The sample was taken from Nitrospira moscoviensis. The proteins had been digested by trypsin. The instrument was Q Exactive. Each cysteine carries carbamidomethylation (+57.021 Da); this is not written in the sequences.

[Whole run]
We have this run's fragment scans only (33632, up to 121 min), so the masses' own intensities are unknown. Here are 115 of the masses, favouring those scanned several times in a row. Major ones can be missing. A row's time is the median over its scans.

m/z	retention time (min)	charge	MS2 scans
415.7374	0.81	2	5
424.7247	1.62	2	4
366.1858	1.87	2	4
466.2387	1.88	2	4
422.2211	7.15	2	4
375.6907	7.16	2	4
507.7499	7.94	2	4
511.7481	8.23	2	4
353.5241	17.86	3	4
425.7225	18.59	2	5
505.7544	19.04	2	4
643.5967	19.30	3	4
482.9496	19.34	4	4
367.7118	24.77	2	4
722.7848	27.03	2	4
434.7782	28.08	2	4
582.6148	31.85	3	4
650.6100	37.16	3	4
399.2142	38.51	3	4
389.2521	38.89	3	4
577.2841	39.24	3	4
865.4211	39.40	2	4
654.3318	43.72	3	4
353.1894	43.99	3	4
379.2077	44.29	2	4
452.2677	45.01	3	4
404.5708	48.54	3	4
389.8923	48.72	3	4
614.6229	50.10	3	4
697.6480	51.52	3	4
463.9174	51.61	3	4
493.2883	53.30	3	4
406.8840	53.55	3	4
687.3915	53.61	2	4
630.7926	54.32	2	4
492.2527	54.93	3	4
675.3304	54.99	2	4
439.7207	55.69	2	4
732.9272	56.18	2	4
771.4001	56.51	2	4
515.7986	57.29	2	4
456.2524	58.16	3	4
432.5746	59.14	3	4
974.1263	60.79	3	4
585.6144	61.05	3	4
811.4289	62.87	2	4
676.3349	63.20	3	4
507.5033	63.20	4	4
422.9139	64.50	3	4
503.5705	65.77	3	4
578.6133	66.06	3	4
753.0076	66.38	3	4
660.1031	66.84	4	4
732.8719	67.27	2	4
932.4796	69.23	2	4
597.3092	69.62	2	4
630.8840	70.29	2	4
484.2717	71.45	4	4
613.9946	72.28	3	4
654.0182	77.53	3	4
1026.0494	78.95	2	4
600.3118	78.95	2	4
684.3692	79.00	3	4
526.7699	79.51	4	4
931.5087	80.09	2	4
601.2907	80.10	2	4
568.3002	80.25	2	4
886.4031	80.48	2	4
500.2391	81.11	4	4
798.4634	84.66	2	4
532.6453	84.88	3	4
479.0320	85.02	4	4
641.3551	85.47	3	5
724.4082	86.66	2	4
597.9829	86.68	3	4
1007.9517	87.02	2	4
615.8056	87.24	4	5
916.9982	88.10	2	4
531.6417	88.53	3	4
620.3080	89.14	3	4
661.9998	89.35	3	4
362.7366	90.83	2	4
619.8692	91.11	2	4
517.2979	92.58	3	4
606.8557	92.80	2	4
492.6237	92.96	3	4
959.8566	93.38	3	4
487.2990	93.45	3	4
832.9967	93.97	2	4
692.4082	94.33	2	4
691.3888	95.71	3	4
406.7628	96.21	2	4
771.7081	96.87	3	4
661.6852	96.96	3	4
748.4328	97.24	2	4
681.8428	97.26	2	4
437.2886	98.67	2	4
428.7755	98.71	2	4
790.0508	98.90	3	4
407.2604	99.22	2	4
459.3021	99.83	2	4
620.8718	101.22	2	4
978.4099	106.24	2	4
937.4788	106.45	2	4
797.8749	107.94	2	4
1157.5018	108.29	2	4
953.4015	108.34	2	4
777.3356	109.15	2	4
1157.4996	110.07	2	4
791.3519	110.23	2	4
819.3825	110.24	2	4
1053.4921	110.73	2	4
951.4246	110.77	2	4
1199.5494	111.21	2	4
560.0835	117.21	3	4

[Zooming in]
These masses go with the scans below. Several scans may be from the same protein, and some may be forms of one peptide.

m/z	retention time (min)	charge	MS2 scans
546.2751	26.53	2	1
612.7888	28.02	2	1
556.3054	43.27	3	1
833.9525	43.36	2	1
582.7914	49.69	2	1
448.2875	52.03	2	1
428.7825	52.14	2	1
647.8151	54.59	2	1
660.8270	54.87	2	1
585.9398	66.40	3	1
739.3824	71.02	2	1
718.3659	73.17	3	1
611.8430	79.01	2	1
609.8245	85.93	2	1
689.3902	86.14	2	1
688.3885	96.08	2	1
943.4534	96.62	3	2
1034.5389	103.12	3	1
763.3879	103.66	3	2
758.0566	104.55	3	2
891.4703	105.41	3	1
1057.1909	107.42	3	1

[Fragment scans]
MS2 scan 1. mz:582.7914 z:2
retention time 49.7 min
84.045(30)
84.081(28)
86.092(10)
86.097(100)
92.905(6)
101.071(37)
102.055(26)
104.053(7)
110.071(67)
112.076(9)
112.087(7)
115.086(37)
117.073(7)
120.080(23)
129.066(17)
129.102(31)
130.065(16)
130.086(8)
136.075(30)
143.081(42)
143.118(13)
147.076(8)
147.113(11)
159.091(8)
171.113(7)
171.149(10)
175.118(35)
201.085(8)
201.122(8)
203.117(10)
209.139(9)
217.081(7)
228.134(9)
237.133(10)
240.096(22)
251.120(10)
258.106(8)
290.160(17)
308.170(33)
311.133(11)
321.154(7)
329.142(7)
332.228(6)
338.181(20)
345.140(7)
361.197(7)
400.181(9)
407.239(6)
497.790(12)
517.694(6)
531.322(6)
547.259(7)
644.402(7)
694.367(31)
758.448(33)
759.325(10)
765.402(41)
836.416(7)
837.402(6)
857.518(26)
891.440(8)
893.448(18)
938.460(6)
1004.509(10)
Assignments: 175.118 y1; 338.181 y2; 694.367 y5; 765.402 y6; 143.081 b2; 400.181 b4; 321.154 y2-NH3; 115.086 a2; 311.133 int. AEQ-H2O; 329.142 int. AEQ; 84.045 Imm-E-H2O; 86.097 Imm-L/I; 101.071 Imm-Q; 102.055 Imm-E; 112.087 Imm-R-NH3; 136.075 Imm-Y; 159.091 Imm-W
Peptide matches:
  AAEQALGWYR (99%)

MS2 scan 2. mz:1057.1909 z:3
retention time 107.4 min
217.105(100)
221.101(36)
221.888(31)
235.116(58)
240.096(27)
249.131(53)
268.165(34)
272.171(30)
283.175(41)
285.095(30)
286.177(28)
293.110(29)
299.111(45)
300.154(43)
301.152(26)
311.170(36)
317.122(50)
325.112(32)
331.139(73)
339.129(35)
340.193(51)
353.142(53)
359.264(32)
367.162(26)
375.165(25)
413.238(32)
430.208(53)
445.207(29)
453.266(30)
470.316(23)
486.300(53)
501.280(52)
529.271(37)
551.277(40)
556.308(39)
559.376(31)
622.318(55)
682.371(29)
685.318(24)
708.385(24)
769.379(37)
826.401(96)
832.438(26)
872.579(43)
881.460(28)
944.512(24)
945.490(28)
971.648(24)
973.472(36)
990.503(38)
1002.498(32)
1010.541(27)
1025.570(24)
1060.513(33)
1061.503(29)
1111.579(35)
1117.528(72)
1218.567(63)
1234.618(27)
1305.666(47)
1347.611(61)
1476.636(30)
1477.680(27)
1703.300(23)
Assignments: 551.277 y5; 622.318 y6; 769.379 y7; 826.401 y8; 973.472 y9; 1060.513 y10; 1117.528 y11; 1218.567 y12; 1347.611 y13; 1476.636 y14; 944.512 b9; 1025.570 b10-H2O; 268.165 int. AIT-H2O; 286.177 int. AIT; 445.207 int. PFEA
Peptide matches:
  IAITPFEATVMALGLYEETGSFGFASTTSR as its M+2 isotope (85%)

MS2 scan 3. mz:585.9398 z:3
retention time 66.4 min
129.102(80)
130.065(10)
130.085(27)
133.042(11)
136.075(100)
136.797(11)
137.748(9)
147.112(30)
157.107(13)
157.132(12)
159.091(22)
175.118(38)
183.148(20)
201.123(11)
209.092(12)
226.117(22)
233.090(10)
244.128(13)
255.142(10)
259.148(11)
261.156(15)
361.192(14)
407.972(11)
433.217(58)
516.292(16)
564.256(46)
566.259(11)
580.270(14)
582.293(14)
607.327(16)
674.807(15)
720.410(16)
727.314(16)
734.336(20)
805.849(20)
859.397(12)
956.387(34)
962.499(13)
Assignments: no assignments
Peptide matches: no peptide assigned

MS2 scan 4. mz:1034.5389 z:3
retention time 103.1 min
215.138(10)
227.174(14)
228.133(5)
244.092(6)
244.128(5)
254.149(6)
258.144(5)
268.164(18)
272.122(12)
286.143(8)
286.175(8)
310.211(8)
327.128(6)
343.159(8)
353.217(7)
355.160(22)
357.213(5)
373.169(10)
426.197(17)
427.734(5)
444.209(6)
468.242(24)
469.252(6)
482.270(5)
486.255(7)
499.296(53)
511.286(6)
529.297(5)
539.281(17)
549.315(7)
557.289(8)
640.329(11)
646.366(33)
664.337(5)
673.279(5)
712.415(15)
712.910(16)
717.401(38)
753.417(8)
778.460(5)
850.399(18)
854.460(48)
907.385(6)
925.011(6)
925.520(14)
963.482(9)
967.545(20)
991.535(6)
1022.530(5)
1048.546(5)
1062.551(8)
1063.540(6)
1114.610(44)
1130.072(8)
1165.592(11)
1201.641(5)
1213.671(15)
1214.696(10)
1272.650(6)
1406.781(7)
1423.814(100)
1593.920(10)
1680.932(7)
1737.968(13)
Assignments: 499.296 y4; 646.366 y5; 717.401 y6; 854.460 y7; 427.734 y7++; 967.545 y8; 1114.610 y9; 1213.671 y10; 1423.814 y12; 712.415 y12++; 1593.920 y14; 1680.932 y15; 1737.968 y16; 1048.546 y19++; 1130.072 y20++; 1165.592 y21++; 1272.650 y23++; 286.175 b3; 557.289 b6; 482.270 y4-NH3; 1406.781 y12-NH3; 925.011 y17-NH3++; 268.164 b3-H2O; 539.281 b6-H2O; 640.329 b7-H2O; 753.417 b8-H2O; 529.297 a6; 215.138 int. TI; 228.133 int. LN; 244.092 int. DQ; 258.144 int. GVT; 272.122 int. N[Deamidated]GV; 310.211 int. PLV; 373.169 int. N[Deamidated]GVT; 469.252 int. FLHA; 925.520 y17-NH3++ isotope
Peptide matches:
  ATIN[Deamidated]GVTIAYDDQGSGLPLVFLHAFPLNR as its M+1 isotope (90%)

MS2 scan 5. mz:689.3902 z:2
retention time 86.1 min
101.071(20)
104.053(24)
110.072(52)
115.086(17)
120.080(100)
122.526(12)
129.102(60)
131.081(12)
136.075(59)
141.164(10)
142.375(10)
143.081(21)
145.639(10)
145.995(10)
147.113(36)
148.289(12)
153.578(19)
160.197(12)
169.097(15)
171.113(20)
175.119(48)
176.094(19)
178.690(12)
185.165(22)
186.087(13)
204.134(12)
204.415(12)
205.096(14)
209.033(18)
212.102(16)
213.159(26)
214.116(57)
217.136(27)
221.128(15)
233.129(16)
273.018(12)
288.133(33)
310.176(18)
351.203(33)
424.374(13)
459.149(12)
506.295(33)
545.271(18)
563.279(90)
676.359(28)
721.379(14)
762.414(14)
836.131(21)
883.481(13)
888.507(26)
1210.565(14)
Assignments: 147.113 y1; 351.203 y3; 563.279 y5; 676.359 y6; 888.507 y8; 205.096 b2; 129.102 y1-H2O; 545.271 y5-H2O; 288.133 b3-H2O; 120.080 Imm-F
Peptide matches:
  FGTAIVLLPDGFK (99%)

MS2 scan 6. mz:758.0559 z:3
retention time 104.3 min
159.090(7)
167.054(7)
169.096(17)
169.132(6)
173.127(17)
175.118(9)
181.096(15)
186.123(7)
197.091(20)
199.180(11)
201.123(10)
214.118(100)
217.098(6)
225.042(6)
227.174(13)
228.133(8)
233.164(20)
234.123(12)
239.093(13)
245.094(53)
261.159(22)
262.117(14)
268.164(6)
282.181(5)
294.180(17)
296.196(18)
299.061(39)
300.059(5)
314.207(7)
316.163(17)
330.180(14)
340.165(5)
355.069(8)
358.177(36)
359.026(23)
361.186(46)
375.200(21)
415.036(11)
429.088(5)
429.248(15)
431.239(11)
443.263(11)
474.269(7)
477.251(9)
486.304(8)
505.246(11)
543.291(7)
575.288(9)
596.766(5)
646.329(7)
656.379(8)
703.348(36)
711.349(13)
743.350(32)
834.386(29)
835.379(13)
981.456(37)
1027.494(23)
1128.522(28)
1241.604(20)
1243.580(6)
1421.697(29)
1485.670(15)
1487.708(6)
Assignments: 294.180 y2; 431.239 y3; 575.288 y5; 646.329 y6; 703.348 y7; 834.386 y8; 981.456 y9; 1128.522 y10; 1241.604 y11; 743.350 y13++; 214.118 b2; 361.186 b3; 474.269 b4; 1421.697 y13-CH4SO; 711.349 y13-CH4SO++; 197.091 b2-NH3; 656.379 b6-H2O; 186.123 a2; 296.196 int. LLS-H2O; 314.207 int. LLS; 358.177 int. IPM[Oxidation]; 375.200 int. NFL; 505.246 int. PM[Oxidation]LF
Peptide matches:
  VNFLLSIPM[Oxidation]LFFMGAGSHFK (99%)

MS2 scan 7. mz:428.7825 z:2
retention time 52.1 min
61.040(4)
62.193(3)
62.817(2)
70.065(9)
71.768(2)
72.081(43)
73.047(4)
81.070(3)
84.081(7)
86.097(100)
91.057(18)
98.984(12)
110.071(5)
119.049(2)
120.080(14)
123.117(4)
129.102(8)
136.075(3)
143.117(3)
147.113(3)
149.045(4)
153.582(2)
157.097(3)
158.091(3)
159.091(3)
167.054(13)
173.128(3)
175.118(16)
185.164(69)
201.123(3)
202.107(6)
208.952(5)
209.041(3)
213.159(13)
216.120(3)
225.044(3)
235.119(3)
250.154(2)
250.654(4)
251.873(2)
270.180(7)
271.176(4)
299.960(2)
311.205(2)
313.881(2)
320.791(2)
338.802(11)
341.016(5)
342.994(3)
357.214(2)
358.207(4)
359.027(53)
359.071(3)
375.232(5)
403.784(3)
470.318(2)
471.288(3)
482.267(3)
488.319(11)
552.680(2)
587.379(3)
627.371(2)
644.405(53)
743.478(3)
Assignments: 175.118 y1; 375.232 y3; 488.319 y4; 587.379 y5; 644.405 y6; 743.478 y7; 213.159 b2; 270.180 b3; 158.091 y1-NH3; 271.176 y2-NH3; 358.207 y3-NH3; 471.288 y4-NH3; 185.164 a2; 129.102 int. VG-CO; 157.097 int. VG; 173.128 int. LS-CO; 201.123 int. LS; 357.214 int. GVLS; 72.081 Imm-V; 86.097 Imm-L/I
Peptide matches:
  LVGVLSLR (99%)

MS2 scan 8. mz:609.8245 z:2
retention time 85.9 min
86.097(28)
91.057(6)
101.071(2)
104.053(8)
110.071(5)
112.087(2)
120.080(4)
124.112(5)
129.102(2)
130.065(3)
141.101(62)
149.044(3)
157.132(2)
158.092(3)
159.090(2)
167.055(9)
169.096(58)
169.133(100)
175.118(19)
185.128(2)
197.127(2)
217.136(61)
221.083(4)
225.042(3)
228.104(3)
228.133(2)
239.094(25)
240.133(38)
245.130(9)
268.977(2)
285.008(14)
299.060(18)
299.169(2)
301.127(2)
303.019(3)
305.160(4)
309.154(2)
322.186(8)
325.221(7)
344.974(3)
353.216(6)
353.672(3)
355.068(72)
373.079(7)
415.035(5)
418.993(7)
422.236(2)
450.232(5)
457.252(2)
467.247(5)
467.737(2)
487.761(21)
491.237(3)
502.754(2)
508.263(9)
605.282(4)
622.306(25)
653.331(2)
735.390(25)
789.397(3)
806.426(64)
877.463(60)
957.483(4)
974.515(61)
Assignments: 175.118 y1; 322.186 y2; 508.263 y3; 622.306 y4; 735.390 y5; 806.426 y6; 877.463 y7; 974.515 y8; 487.761 y8++; 245.130 b2; 158.092 y1-NH3; 305.160 y2-NH3; 491.237 y3-NH3; 605.282 y4-NH3; 789.397 y6-NH3; 957.483 y8-NH3; 217.136 a2; 141.101 int. PA-CO; 157.132 int. AL-CO; 169.096 int. PA; 185.128 int. AL; 228.133 int. LN; 240.133 int. PAA; 299.169 int. ALN; 301.127 int. NW; 353.216 int. PAAL; 86.097 Imm-L/I; 104.053 Imm-M; 112.087 Imm-R-NH3; 120.080 Imm-F; 159.090 Imm-W
Peptide matches:
  LMPAALNWFR (99%)

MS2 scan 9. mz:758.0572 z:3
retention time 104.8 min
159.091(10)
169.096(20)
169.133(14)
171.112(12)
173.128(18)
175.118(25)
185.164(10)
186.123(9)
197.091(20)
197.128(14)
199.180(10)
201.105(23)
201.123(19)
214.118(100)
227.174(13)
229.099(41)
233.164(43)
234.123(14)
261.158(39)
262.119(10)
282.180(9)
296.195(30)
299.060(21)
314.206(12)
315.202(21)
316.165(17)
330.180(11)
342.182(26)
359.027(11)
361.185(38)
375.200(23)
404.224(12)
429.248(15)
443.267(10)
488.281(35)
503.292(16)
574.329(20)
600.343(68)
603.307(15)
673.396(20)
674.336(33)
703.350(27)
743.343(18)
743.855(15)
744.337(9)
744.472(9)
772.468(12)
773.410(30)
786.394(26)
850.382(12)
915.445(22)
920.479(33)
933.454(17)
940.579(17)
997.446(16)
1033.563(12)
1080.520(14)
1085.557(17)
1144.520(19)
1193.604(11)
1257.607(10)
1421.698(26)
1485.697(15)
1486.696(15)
The same precursor as scan 6 and at about the same time. A modification may sit on another residue here, which would move the fragments between the two sites. Recurring here: that scan's b2, b3 and y7.
Assignments: 703.350 y7; 850.382 y8; 997.446 y9; 1144.520 y10; 1257.607 y11; 1485.697 y13; 214.118 b2; 361.185 b3; 933.454 y9-CH4SO; 1080.520 y10-CH4SO; 1193.604 y11-CH4SO; 1421.698 y13-CH4SO; 197.091 b2-NH3; 186.123 a2; 296.195 int. LLS-H2O; 314.206 int. LLS; 342.182 int. IPM; 375.200 int. NFL; 488.281 int. NFLL; 1486.696 y13 isotope
Peptide matches:
  VNFLLSIPMLFFM[Oxidation]GAGSHFK (90%)

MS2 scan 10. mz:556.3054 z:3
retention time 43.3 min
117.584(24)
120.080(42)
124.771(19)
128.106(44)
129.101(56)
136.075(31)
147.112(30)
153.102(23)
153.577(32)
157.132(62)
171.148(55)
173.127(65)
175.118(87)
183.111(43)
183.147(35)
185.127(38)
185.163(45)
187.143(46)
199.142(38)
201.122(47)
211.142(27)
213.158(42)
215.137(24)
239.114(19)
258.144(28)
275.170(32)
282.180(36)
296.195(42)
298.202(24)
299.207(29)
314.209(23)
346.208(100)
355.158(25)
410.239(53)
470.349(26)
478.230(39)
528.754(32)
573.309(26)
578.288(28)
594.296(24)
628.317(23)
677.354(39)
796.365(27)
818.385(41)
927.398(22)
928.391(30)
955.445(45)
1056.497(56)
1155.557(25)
Assignments: 175.118 y1; 573.309 y5; 818.385 y7; 955.445 y8; 478.230 y8++; 1056.497 y9; 528.754 y9++; 1155.557 y10; 578.288 y10++; 677.354 y12++; 201.122 b2; 314.209 b3; 183.111 b2-H2O; 296.195 b3-H2O; 173.127 a2
Peptide matches:
  VTIVVVTHNMQQAAR (99%)

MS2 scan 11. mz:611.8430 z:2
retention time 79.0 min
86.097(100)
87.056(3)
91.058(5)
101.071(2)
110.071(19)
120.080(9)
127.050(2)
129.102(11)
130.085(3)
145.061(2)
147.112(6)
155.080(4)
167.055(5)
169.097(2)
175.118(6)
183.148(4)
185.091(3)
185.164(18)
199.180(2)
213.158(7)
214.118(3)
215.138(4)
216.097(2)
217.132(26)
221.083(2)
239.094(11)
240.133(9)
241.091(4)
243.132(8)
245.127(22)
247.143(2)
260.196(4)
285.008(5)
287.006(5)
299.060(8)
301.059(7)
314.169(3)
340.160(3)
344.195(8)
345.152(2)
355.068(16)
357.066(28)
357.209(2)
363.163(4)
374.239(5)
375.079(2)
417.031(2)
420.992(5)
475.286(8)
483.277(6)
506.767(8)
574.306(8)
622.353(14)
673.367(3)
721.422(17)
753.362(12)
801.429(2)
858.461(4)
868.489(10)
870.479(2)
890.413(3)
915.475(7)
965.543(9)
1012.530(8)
Assignments: 147.112 y1; 260.196 y2; 374.239 y3; 475.286 y4; 622.353 y5; 721.422 y6; 868.489 y7; 965.543 y8; 483.277 y8++; 145.061 b2; 129.102 y1-H2O; 130.085 y1-NH3; 357.209 y3-NH3; 127.050 b2-H2O; 240.133 b3-H2O; 344.195 int. PFV; 345.152 int. FTN-H2O; 363.163 int. FTN; 86.097 Imm-L/I; 87.056 Imm-N; 120.080 Imm-F
Peptide matches:
  GSLPFVFTNLK (99%)

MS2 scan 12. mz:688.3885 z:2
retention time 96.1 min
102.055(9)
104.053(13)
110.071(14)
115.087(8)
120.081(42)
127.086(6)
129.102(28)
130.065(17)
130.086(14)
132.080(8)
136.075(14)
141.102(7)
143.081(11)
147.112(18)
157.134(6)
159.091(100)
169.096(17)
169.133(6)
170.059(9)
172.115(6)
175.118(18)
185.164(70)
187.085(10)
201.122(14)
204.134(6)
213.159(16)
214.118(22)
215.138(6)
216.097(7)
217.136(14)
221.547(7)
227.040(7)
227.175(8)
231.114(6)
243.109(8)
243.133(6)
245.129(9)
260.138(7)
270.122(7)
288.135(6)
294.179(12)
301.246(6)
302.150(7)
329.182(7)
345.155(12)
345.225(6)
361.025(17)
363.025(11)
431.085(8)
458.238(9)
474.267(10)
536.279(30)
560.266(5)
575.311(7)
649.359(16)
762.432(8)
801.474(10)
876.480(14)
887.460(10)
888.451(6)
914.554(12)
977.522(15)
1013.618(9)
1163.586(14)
Assignments: 147.112 y1; 294.179 y2; 536.279 y5; 649.359 y6; 762.432 y7; 876.480 y8; 977.522 y9; 213.159 b2; 129.102 y1-H2O; 130.086 y1-NH3; 185.164 a2; 216.097 int. TN; 227.175 int. LL; 243.109 int. GNA; 329.182 int. TNL; 120.081 Imm-F; 159.091 Imm-W
Peptide matches:
  LVWTNLLGNAFK (99%)

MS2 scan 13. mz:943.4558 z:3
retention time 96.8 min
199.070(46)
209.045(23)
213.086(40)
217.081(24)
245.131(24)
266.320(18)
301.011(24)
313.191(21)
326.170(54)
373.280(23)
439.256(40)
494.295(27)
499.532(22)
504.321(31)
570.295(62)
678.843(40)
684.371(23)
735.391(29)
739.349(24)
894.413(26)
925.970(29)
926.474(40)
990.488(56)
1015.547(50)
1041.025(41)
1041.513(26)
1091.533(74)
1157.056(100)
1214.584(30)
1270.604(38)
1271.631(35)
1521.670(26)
Assignments: 1015.547 y9; 678.843 y12++; 735.391 y13++; 925.970 y16++; 990.488 y17++; 1041.025 y18++; 1091.533 y19++; 1157.056 y20++; 1270.604 y23++; 217.081 b2; 199.070 b2-H2O; 245.131 int. IM; 926.474 y16++ isotope
Peptide matches:
  DTAGGIMTTEFFSLPEDATAQEAIRR as its M+1 isotope (90%)

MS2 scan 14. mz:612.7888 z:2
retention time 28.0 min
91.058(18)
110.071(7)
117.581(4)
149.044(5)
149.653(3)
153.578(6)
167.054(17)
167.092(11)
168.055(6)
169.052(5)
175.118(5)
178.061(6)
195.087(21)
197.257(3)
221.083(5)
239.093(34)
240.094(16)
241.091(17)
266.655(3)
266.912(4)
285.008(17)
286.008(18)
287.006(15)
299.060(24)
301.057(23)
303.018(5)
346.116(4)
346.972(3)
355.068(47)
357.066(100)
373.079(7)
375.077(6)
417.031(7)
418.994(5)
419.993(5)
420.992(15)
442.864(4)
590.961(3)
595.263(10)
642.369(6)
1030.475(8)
Assignments: 175.118 y1; 642.369 y5; 1030.475 y9; 195.087 b2; 167.092 a2; 110.071 Imm-H
Peptide matches:
  GHGESDAPLWR (90%)

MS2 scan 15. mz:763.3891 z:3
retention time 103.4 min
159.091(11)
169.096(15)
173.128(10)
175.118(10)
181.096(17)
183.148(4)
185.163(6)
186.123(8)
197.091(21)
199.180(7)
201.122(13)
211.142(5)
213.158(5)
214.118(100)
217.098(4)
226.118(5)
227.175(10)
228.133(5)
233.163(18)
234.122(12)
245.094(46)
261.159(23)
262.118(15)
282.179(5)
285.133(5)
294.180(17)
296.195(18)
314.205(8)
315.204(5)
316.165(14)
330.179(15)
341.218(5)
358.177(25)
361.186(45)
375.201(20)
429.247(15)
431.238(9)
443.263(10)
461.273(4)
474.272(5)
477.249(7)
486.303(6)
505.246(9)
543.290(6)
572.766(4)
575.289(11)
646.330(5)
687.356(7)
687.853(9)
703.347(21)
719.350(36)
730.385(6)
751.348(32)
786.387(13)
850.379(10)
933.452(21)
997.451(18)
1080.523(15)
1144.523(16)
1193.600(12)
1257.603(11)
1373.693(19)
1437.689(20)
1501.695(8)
Compared with scan 9, the neutral mass is about 16.00 Da heavier. The peaks in common include that scan's b2, b3, y7, y8, y9, y10 and y11. Moved by the same mass: that scan's y13 to 1501.695.
Assignments: 294.180 y2; 431.238 y3; 575.289 y5; 646.330 y6; 703.347 y7; 850.379 y8; 997.451 y9; 1144.523 y10; 572.766 y10++; 1257.603 y11; 1501.695 y13; 751.348 y13++; 214.118 b2; 361.186 b3; 474.272 b4; 786.387 y8-CH4SO; 933.452 y9-CH4SO; 1080.523 y10-CH4SO; 1193.600 y11-CH4SO; 1437.689 y13-CH4SO; 719.350 y13-CH4SO++; 197.091 b2-NH3; 186.123 a2; 296.195 int. LLS-H2O; 314.205 int. LLS; 358.177 int. IPM[Oxidation]; 375.201 int. NFL; 461.273 int. FLLS; 505.246 int. PM[Oxidation]LF
Peptide matches:
  VNFLLSIPM[Oxidation]LFFM[Oxidation]GAGSHFK (99%)

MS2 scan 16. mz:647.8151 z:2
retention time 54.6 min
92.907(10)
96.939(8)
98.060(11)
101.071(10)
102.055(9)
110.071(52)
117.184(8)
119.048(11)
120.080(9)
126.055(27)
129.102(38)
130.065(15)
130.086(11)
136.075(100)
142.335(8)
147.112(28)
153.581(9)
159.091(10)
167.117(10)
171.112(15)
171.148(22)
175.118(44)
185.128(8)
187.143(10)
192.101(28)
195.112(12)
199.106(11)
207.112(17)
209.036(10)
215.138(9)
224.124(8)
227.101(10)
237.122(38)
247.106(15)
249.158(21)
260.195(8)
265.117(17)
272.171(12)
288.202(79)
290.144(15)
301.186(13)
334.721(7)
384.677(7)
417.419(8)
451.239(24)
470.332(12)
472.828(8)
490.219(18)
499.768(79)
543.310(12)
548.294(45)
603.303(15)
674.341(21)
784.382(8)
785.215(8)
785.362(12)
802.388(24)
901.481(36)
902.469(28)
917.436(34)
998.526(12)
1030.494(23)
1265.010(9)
Assignments: 175.118 y1; 288.202 y2; 603.303 y5; 674.341 y6; 802.388 y7; 917.436 y8; 1030.494 y9; 265.117 b2; 784.382 y7-H2O; 785.362 y7-NH3; 247.106 b2-H2O; 237.122 a2; 101.071 Imm-Q; 102.055 Imm-E; 136.075 Imm-Y
Peptide matches:
  YTLDQAAEDIR (99%)

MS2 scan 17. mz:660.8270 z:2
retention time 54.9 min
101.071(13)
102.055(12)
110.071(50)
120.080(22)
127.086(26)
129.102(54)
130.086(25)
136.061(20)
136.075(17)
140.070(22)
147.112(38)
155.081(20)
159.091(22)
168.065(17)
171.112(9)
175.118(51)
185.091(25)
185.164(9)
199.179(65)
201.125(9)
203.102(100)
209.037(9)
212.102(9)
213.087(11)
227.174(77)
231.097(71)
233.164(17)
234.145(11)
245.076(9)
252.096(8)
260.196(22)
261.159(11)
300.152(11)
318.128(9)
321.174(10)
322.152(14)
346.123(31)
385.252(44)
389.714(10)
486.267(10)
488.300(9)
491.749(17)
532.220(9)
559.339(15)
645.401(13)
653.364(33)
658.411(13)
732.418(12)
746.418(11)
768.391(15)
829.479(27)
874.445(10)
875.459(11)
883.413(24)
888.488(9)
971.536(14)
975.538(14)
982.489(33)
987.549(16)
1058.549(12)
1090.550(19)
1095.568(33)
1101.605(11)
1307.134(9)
Assignments: 147.112 y1; 260.196 y2; 488.300 y4; 559.339 y5; 658.411 y6; 888.488 y8; 975.538 y9; 1090.550 y10; 231.097 b2; 346.123 b3; 129.102 y1-H2O; 130.086 y1-NH3; 213.087 b2-H2O; 203.102 a2; 318.128 a3; 300.152 int. EVA; 102.055 Imm-E
Peptide matches:
  TEDSTEVADILK (99%)

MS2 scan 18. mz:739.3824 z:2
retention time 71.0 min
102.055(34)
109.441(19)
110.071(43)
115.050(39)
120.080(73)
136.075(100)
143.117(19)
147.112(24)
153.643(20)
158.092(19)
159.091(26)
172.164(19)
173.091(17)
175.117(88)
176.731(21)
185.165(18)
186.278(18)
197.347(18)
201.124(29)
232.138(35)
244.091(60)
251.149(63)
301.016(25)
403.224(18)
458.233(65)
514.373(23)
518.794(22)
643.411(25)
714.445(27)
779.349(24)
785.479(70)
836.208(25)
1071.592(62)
Assignments: 175.117 y1; 514.373 y4; 643.411 y5; 714.445 y6; 785.479 y7; 1071.592 y10; 115.050 b2; 244.091 b3; 158.092 y1-NH3; 102.055 Imm-E; 136.075 Imm-Y
Peptide matches:
  GGEYGTQAAELLLR (99%)

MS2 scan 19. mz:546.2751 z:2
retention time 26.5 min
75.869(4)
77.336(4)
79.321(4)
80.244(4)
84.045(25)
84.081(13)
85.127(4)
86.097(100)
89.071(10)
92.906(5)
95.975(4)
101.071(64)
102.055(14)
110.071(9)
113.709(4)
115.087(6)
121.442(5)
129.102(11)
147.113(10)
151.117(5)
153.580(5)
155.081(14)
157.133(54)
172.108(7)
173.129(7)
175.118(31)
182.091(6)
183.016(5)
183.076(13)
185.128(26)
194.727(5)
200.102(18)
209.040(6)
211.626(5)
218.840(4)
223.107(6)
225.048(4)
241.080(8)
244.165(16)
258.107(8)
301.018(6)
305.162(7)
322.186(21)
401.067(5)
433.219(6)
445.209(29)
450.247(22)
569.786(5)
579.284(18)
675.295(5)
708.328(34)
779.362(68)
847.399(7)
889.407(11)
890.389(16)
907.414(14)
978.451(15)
Assignments: 175.118 y1; 322.186 y2; 450.247 y3; 579.284 y4; 708.328 y5; 779.362 y6; 907.414 y7; 978.451 y8; 185.128 b2; 305.162 y2-NH3; 433.219 y3-NH3; 889.407 y7-H2O; 890.389 y7-NH3; 445.209 y7-H2O++; 157.133 a2; 172.108 int. AQ-CO; 200.102 int. AQ; 258.107 int. EQ; 84.045 Imm-E-H2O; 86.097 Imm-L/I; 101.071 Imm-Q; 102.055 Imm-E
Peptide matches:
  LAQAEEQFR (99%)

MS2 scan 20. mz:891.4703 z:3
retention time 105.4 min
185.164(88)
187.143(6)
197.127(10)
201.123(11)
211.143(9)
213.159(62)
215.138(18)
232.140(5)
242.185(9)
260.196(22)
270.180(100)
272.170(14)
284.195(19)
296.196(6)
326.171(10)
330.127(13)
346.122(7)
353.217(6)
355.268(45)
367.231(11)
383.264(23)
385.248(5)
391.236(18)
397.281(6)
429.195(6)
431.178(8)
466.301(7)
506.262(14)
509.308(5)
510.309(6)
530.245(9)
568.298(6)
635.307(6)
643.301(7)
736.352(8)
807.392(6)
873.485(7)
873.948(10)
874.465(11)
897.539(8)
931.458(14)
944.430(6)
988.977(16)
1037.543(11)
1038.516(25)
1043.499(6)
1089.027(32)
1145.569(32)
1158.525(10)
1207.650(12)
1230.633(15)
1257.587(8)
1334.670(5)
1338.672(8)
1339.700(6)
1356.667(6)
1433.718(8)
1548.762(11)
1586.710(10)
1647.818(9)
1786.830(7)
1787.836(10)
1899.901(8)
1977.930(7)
Assignments: 260.196 y2; 391.236 y3; 506.262 y4; 635.307 y5; 736.352 y6; 807.392 y7; 1334.670 y11; 1433.718 y12; 1548.762 y13; 1647.818 y14; 873.948 y15++; 931.458 y16++; 988.977 y17++; 1038.516 y18++; 1089.027 y19++; 1145.569 y20++; 1230.633 y22++; 213.159 b2; 270.180 b3; 383.264 b4; 185.164 a2; 242.185 a3; 355.268 a4; 187.143 int. IT-CO; 197.127 int. IT-H2O; 201.123 int. TV; 215.138 int. IT; 284.195 int. GII; 330.127 int. VDD; 346.122 int. TED; 429.195 int. VDDV; 431.178 int. TVDD
Peptide matches:
  LVGIITVDDVVDVIREEATEDMLK (99%)

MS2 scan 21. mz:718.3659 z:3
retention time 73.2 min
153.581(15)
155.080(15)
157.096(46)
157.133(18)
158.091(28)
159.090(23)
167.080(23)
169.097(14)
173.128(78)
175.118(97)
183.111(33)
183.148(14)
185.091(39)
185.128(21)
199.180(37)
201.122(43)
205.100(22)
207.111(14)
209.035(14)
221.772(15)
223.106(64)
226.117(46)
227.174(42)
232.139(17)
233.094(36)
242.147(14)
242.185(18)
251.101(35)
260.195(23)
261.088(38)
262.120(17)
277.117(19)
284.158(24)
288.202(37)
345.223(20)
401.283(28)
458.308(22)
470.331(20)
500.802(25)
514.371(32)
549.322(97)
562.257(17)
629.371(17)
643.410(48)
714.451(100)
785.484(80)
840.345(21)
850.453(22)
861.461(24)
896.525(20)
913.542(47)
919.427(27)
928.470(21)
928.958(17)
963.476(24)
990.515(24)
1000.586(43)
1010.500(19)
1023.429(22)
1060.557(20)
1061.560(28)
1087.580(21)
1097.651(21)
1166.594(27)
Relative to scan 18, this peptide measures about 675.33 Da heavier. The peaks in common include that scan's y1, y4, y5, y6 and y7. Moved by the same mass: that scan's b3 to 919.427 (b9 here).
Assignments: 175.118 y1; 288.202 y2; 401.283 y3; 514.371 y4; 643.410 y5; 714.451 y6; 785.484 y7; 913.542 y8; 201.122 b2; 919.427 b9; 158.091 y1-NH3; 896.525 y8-NH3; 183.111 b2-H2O; 284.158 b3-H2O; 173.128 a2
Peptide matches:
  VTTMDKGGEYGTQAAELLLR (99%)

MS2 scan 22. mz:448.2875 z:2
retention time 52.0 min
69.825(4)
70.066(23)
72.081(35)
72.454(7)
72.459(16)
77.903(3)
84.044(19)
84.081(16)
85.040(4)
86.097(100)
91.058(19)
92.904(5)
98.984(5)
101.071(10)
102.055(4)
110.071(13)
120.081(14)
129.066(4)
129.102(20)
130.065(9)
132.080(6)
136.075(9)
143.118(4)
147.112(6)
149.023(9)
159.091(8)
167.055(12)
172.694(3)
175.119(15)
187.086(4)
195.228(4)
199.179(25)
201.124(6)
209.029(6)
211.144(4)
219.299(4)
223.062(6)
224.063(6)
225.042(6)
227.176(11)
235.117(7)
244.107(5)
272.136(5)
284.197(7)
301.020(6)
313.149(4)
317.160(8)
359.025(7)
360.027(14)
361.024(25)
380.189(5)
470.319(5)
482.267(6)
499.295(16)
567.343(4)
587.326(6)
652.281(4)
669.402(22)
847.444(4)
Assignments: 175.119 y1; 499.295 y4; 669.402 y6; 227.176 b2; 284.197 b3; 272.136 y2-NH3; 482.267 y4-NH3; 199.179 a2; 70.066 Imm-P; 86.097 Imm-L/I
Peptide matches:
  LIGLPLNR (95%)

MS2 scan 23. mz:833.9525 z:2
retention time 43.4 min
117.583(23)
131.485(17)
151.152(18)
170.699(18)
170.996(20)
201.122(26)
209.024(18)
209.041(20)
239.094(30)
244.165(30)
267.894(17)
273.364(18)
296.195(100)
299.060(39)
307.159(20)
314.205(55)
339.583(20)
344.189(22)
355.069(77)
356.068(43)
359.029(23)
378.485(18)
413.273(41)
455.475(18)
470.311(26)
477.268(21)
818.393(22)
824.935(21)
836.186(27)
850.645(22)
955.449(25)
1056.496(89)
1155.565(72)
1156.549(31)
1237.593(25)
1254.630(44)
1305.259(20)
The same neutral mass as scan 10, in a different charge state and at about the same time. Shared peaks include scan 10's b2, b3, y7, y8, y9 and y10.
Assignments: 818.393 y7; 955.449 y8; 1056.496 y9; 1155.565 y10; 1254.630 y11; 201.122 b2; 314.205 b3; 413.273 b4; 1237.593 y11-NH3; 296.195 b3-H2O
Peptide matches:
  VTIVVVTHNMQQAAR (99%)

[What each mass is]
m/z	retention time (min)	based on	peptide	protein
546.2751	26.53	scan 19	LAQAEEQFR	Putative Type IV pilus biogenesis/stability protein PilW (A0A0K2GGJ3)
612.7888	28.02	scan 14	GHGESDAPLWR	Putative 3-oxoadipate enol-lactonase (A0A0K2GHL3)
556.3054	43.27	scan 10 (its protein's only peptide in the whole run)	VTIVVVTHNMQQAAR	pstB (rests on one peptide)
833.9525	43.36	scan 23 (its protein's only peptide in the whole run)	VTIVVVTHNMQQAAR	pstB (rests on one peptide)
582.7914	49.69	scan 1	AAEQALGWYR	CBS domain-containing protein (A0A0K2G9D0)
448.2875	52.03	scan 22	LIGLPLNR	histidine kinase (A0A0K2GEP9)
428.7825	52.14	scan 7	LVGVLSLR	mgtE
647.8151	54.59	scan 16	YTLDQAAEDIR	Putative 3-oxoadipate enol-lactonase (A0A0K2GHL3)
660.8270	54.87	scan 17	TEDSTEVADILK	mgtE
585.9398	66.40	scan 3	unlabelled	-
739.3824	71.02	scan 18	GGEYGTQAAELLLR	Putative Type IV pilus biogenesis/stability protein PilW (A0A0K2GGJ3)
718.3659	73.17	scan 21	VTTMDKGGEYGTQAAELLLR	Putative Type IV pilus biogenesis/stability protein PilW (A0A0K2GGJ3)
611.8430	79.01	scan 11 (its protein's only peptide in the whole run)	GSLPFVFTNLK	ureG (rests on one peptide)
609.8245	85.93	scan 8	LMPAALNWFR	Urate oxidase N-terminal domain-containing protein (A0A0K2GHX6)
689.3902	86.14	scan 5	FGTAIVLLPDGFK	CBS domain-containing protein (A0A0K2G9D0)
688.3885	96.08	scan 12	LVWTNLLGNAFK	histidine kinase (A0A0K2GEP9)
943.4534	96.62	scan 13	DTAGGIMTTEFFSLPEDATAQEAIRR as its M+1 isotope	mgtE
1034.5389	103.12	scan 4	ATIN[Deamidated]GVTIAYDDQGSGLPLVFLHAFPLNR as its M+1 isotope	Putative 3-oxoadipate enol-lactonase (A0A0K2GHL3)
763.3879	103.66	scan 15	VNFLLSIPM[Oxidation]LFFM[Oxidation]GAGSHFK	Urate oxidase N-terminal domain-containing protein (A0A0K2GHX6)
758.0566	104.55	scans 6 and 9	VNFLLSIPM[Oxidation]LFFMGAGSHFK	Urate oxidase N-terminal domain-containing protein (A0A0K2GHX6)
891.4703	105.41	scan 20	LVGIITVDDVVDVIREEATEDMLK	mgtE
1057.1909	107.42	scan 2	IAITPFEATVMALGLYEETGSFGFASTTSR as its M+2 isotope	CBS domain-containing protein (A0A0K2G9D0)

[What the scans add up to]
- Scans 1, 2 and 5: 3 peptides of CBS domain-containing protein (NITMOv2_1028, A0A0K2G9D0). These scans cover residues 131-160, 533-545 and 710-719 of its 885 residues.
- Scans 4, 14 and 16: 3 peptides of Putative 3-oxoadipate enol-lactonase (NITMOv2_4059, A0A0K2GHL3). These scans cover residues 3-31 and 54-75 of its 263 residues.
- Scans 6, 8, 9 and 15: 2 peptides of Urate oxidase N-terminal domain-containing protein (NITMOv2_4065, A0A0K2GHX6). These scans cover residues 84-93 and 176-195 of its 195 residues.
- Scans 7, 13, 17 and 20: 4 peptides of Magnesium transporter MgtE (mgtE, A0A0K2GGS2). These scans cover residues 154-165, 169-194, 216-223 and 275-298 of its 486 residues.
- Scans 12 and 22: 2 peptides of histidine kinase (NITMOv2_2680, A0A0K2GEP9). These scans cover residues 43-50 and 541-552 of its 650 residues.
- Scans 18, 19 and 21: 3 peptides of Putative Type IV pilus biogenesis/stability protein PilW (NITMOv2_3688, A0A0K2GGJ3). These scans cover residues 95-103 and 212-231 of its 234 residues.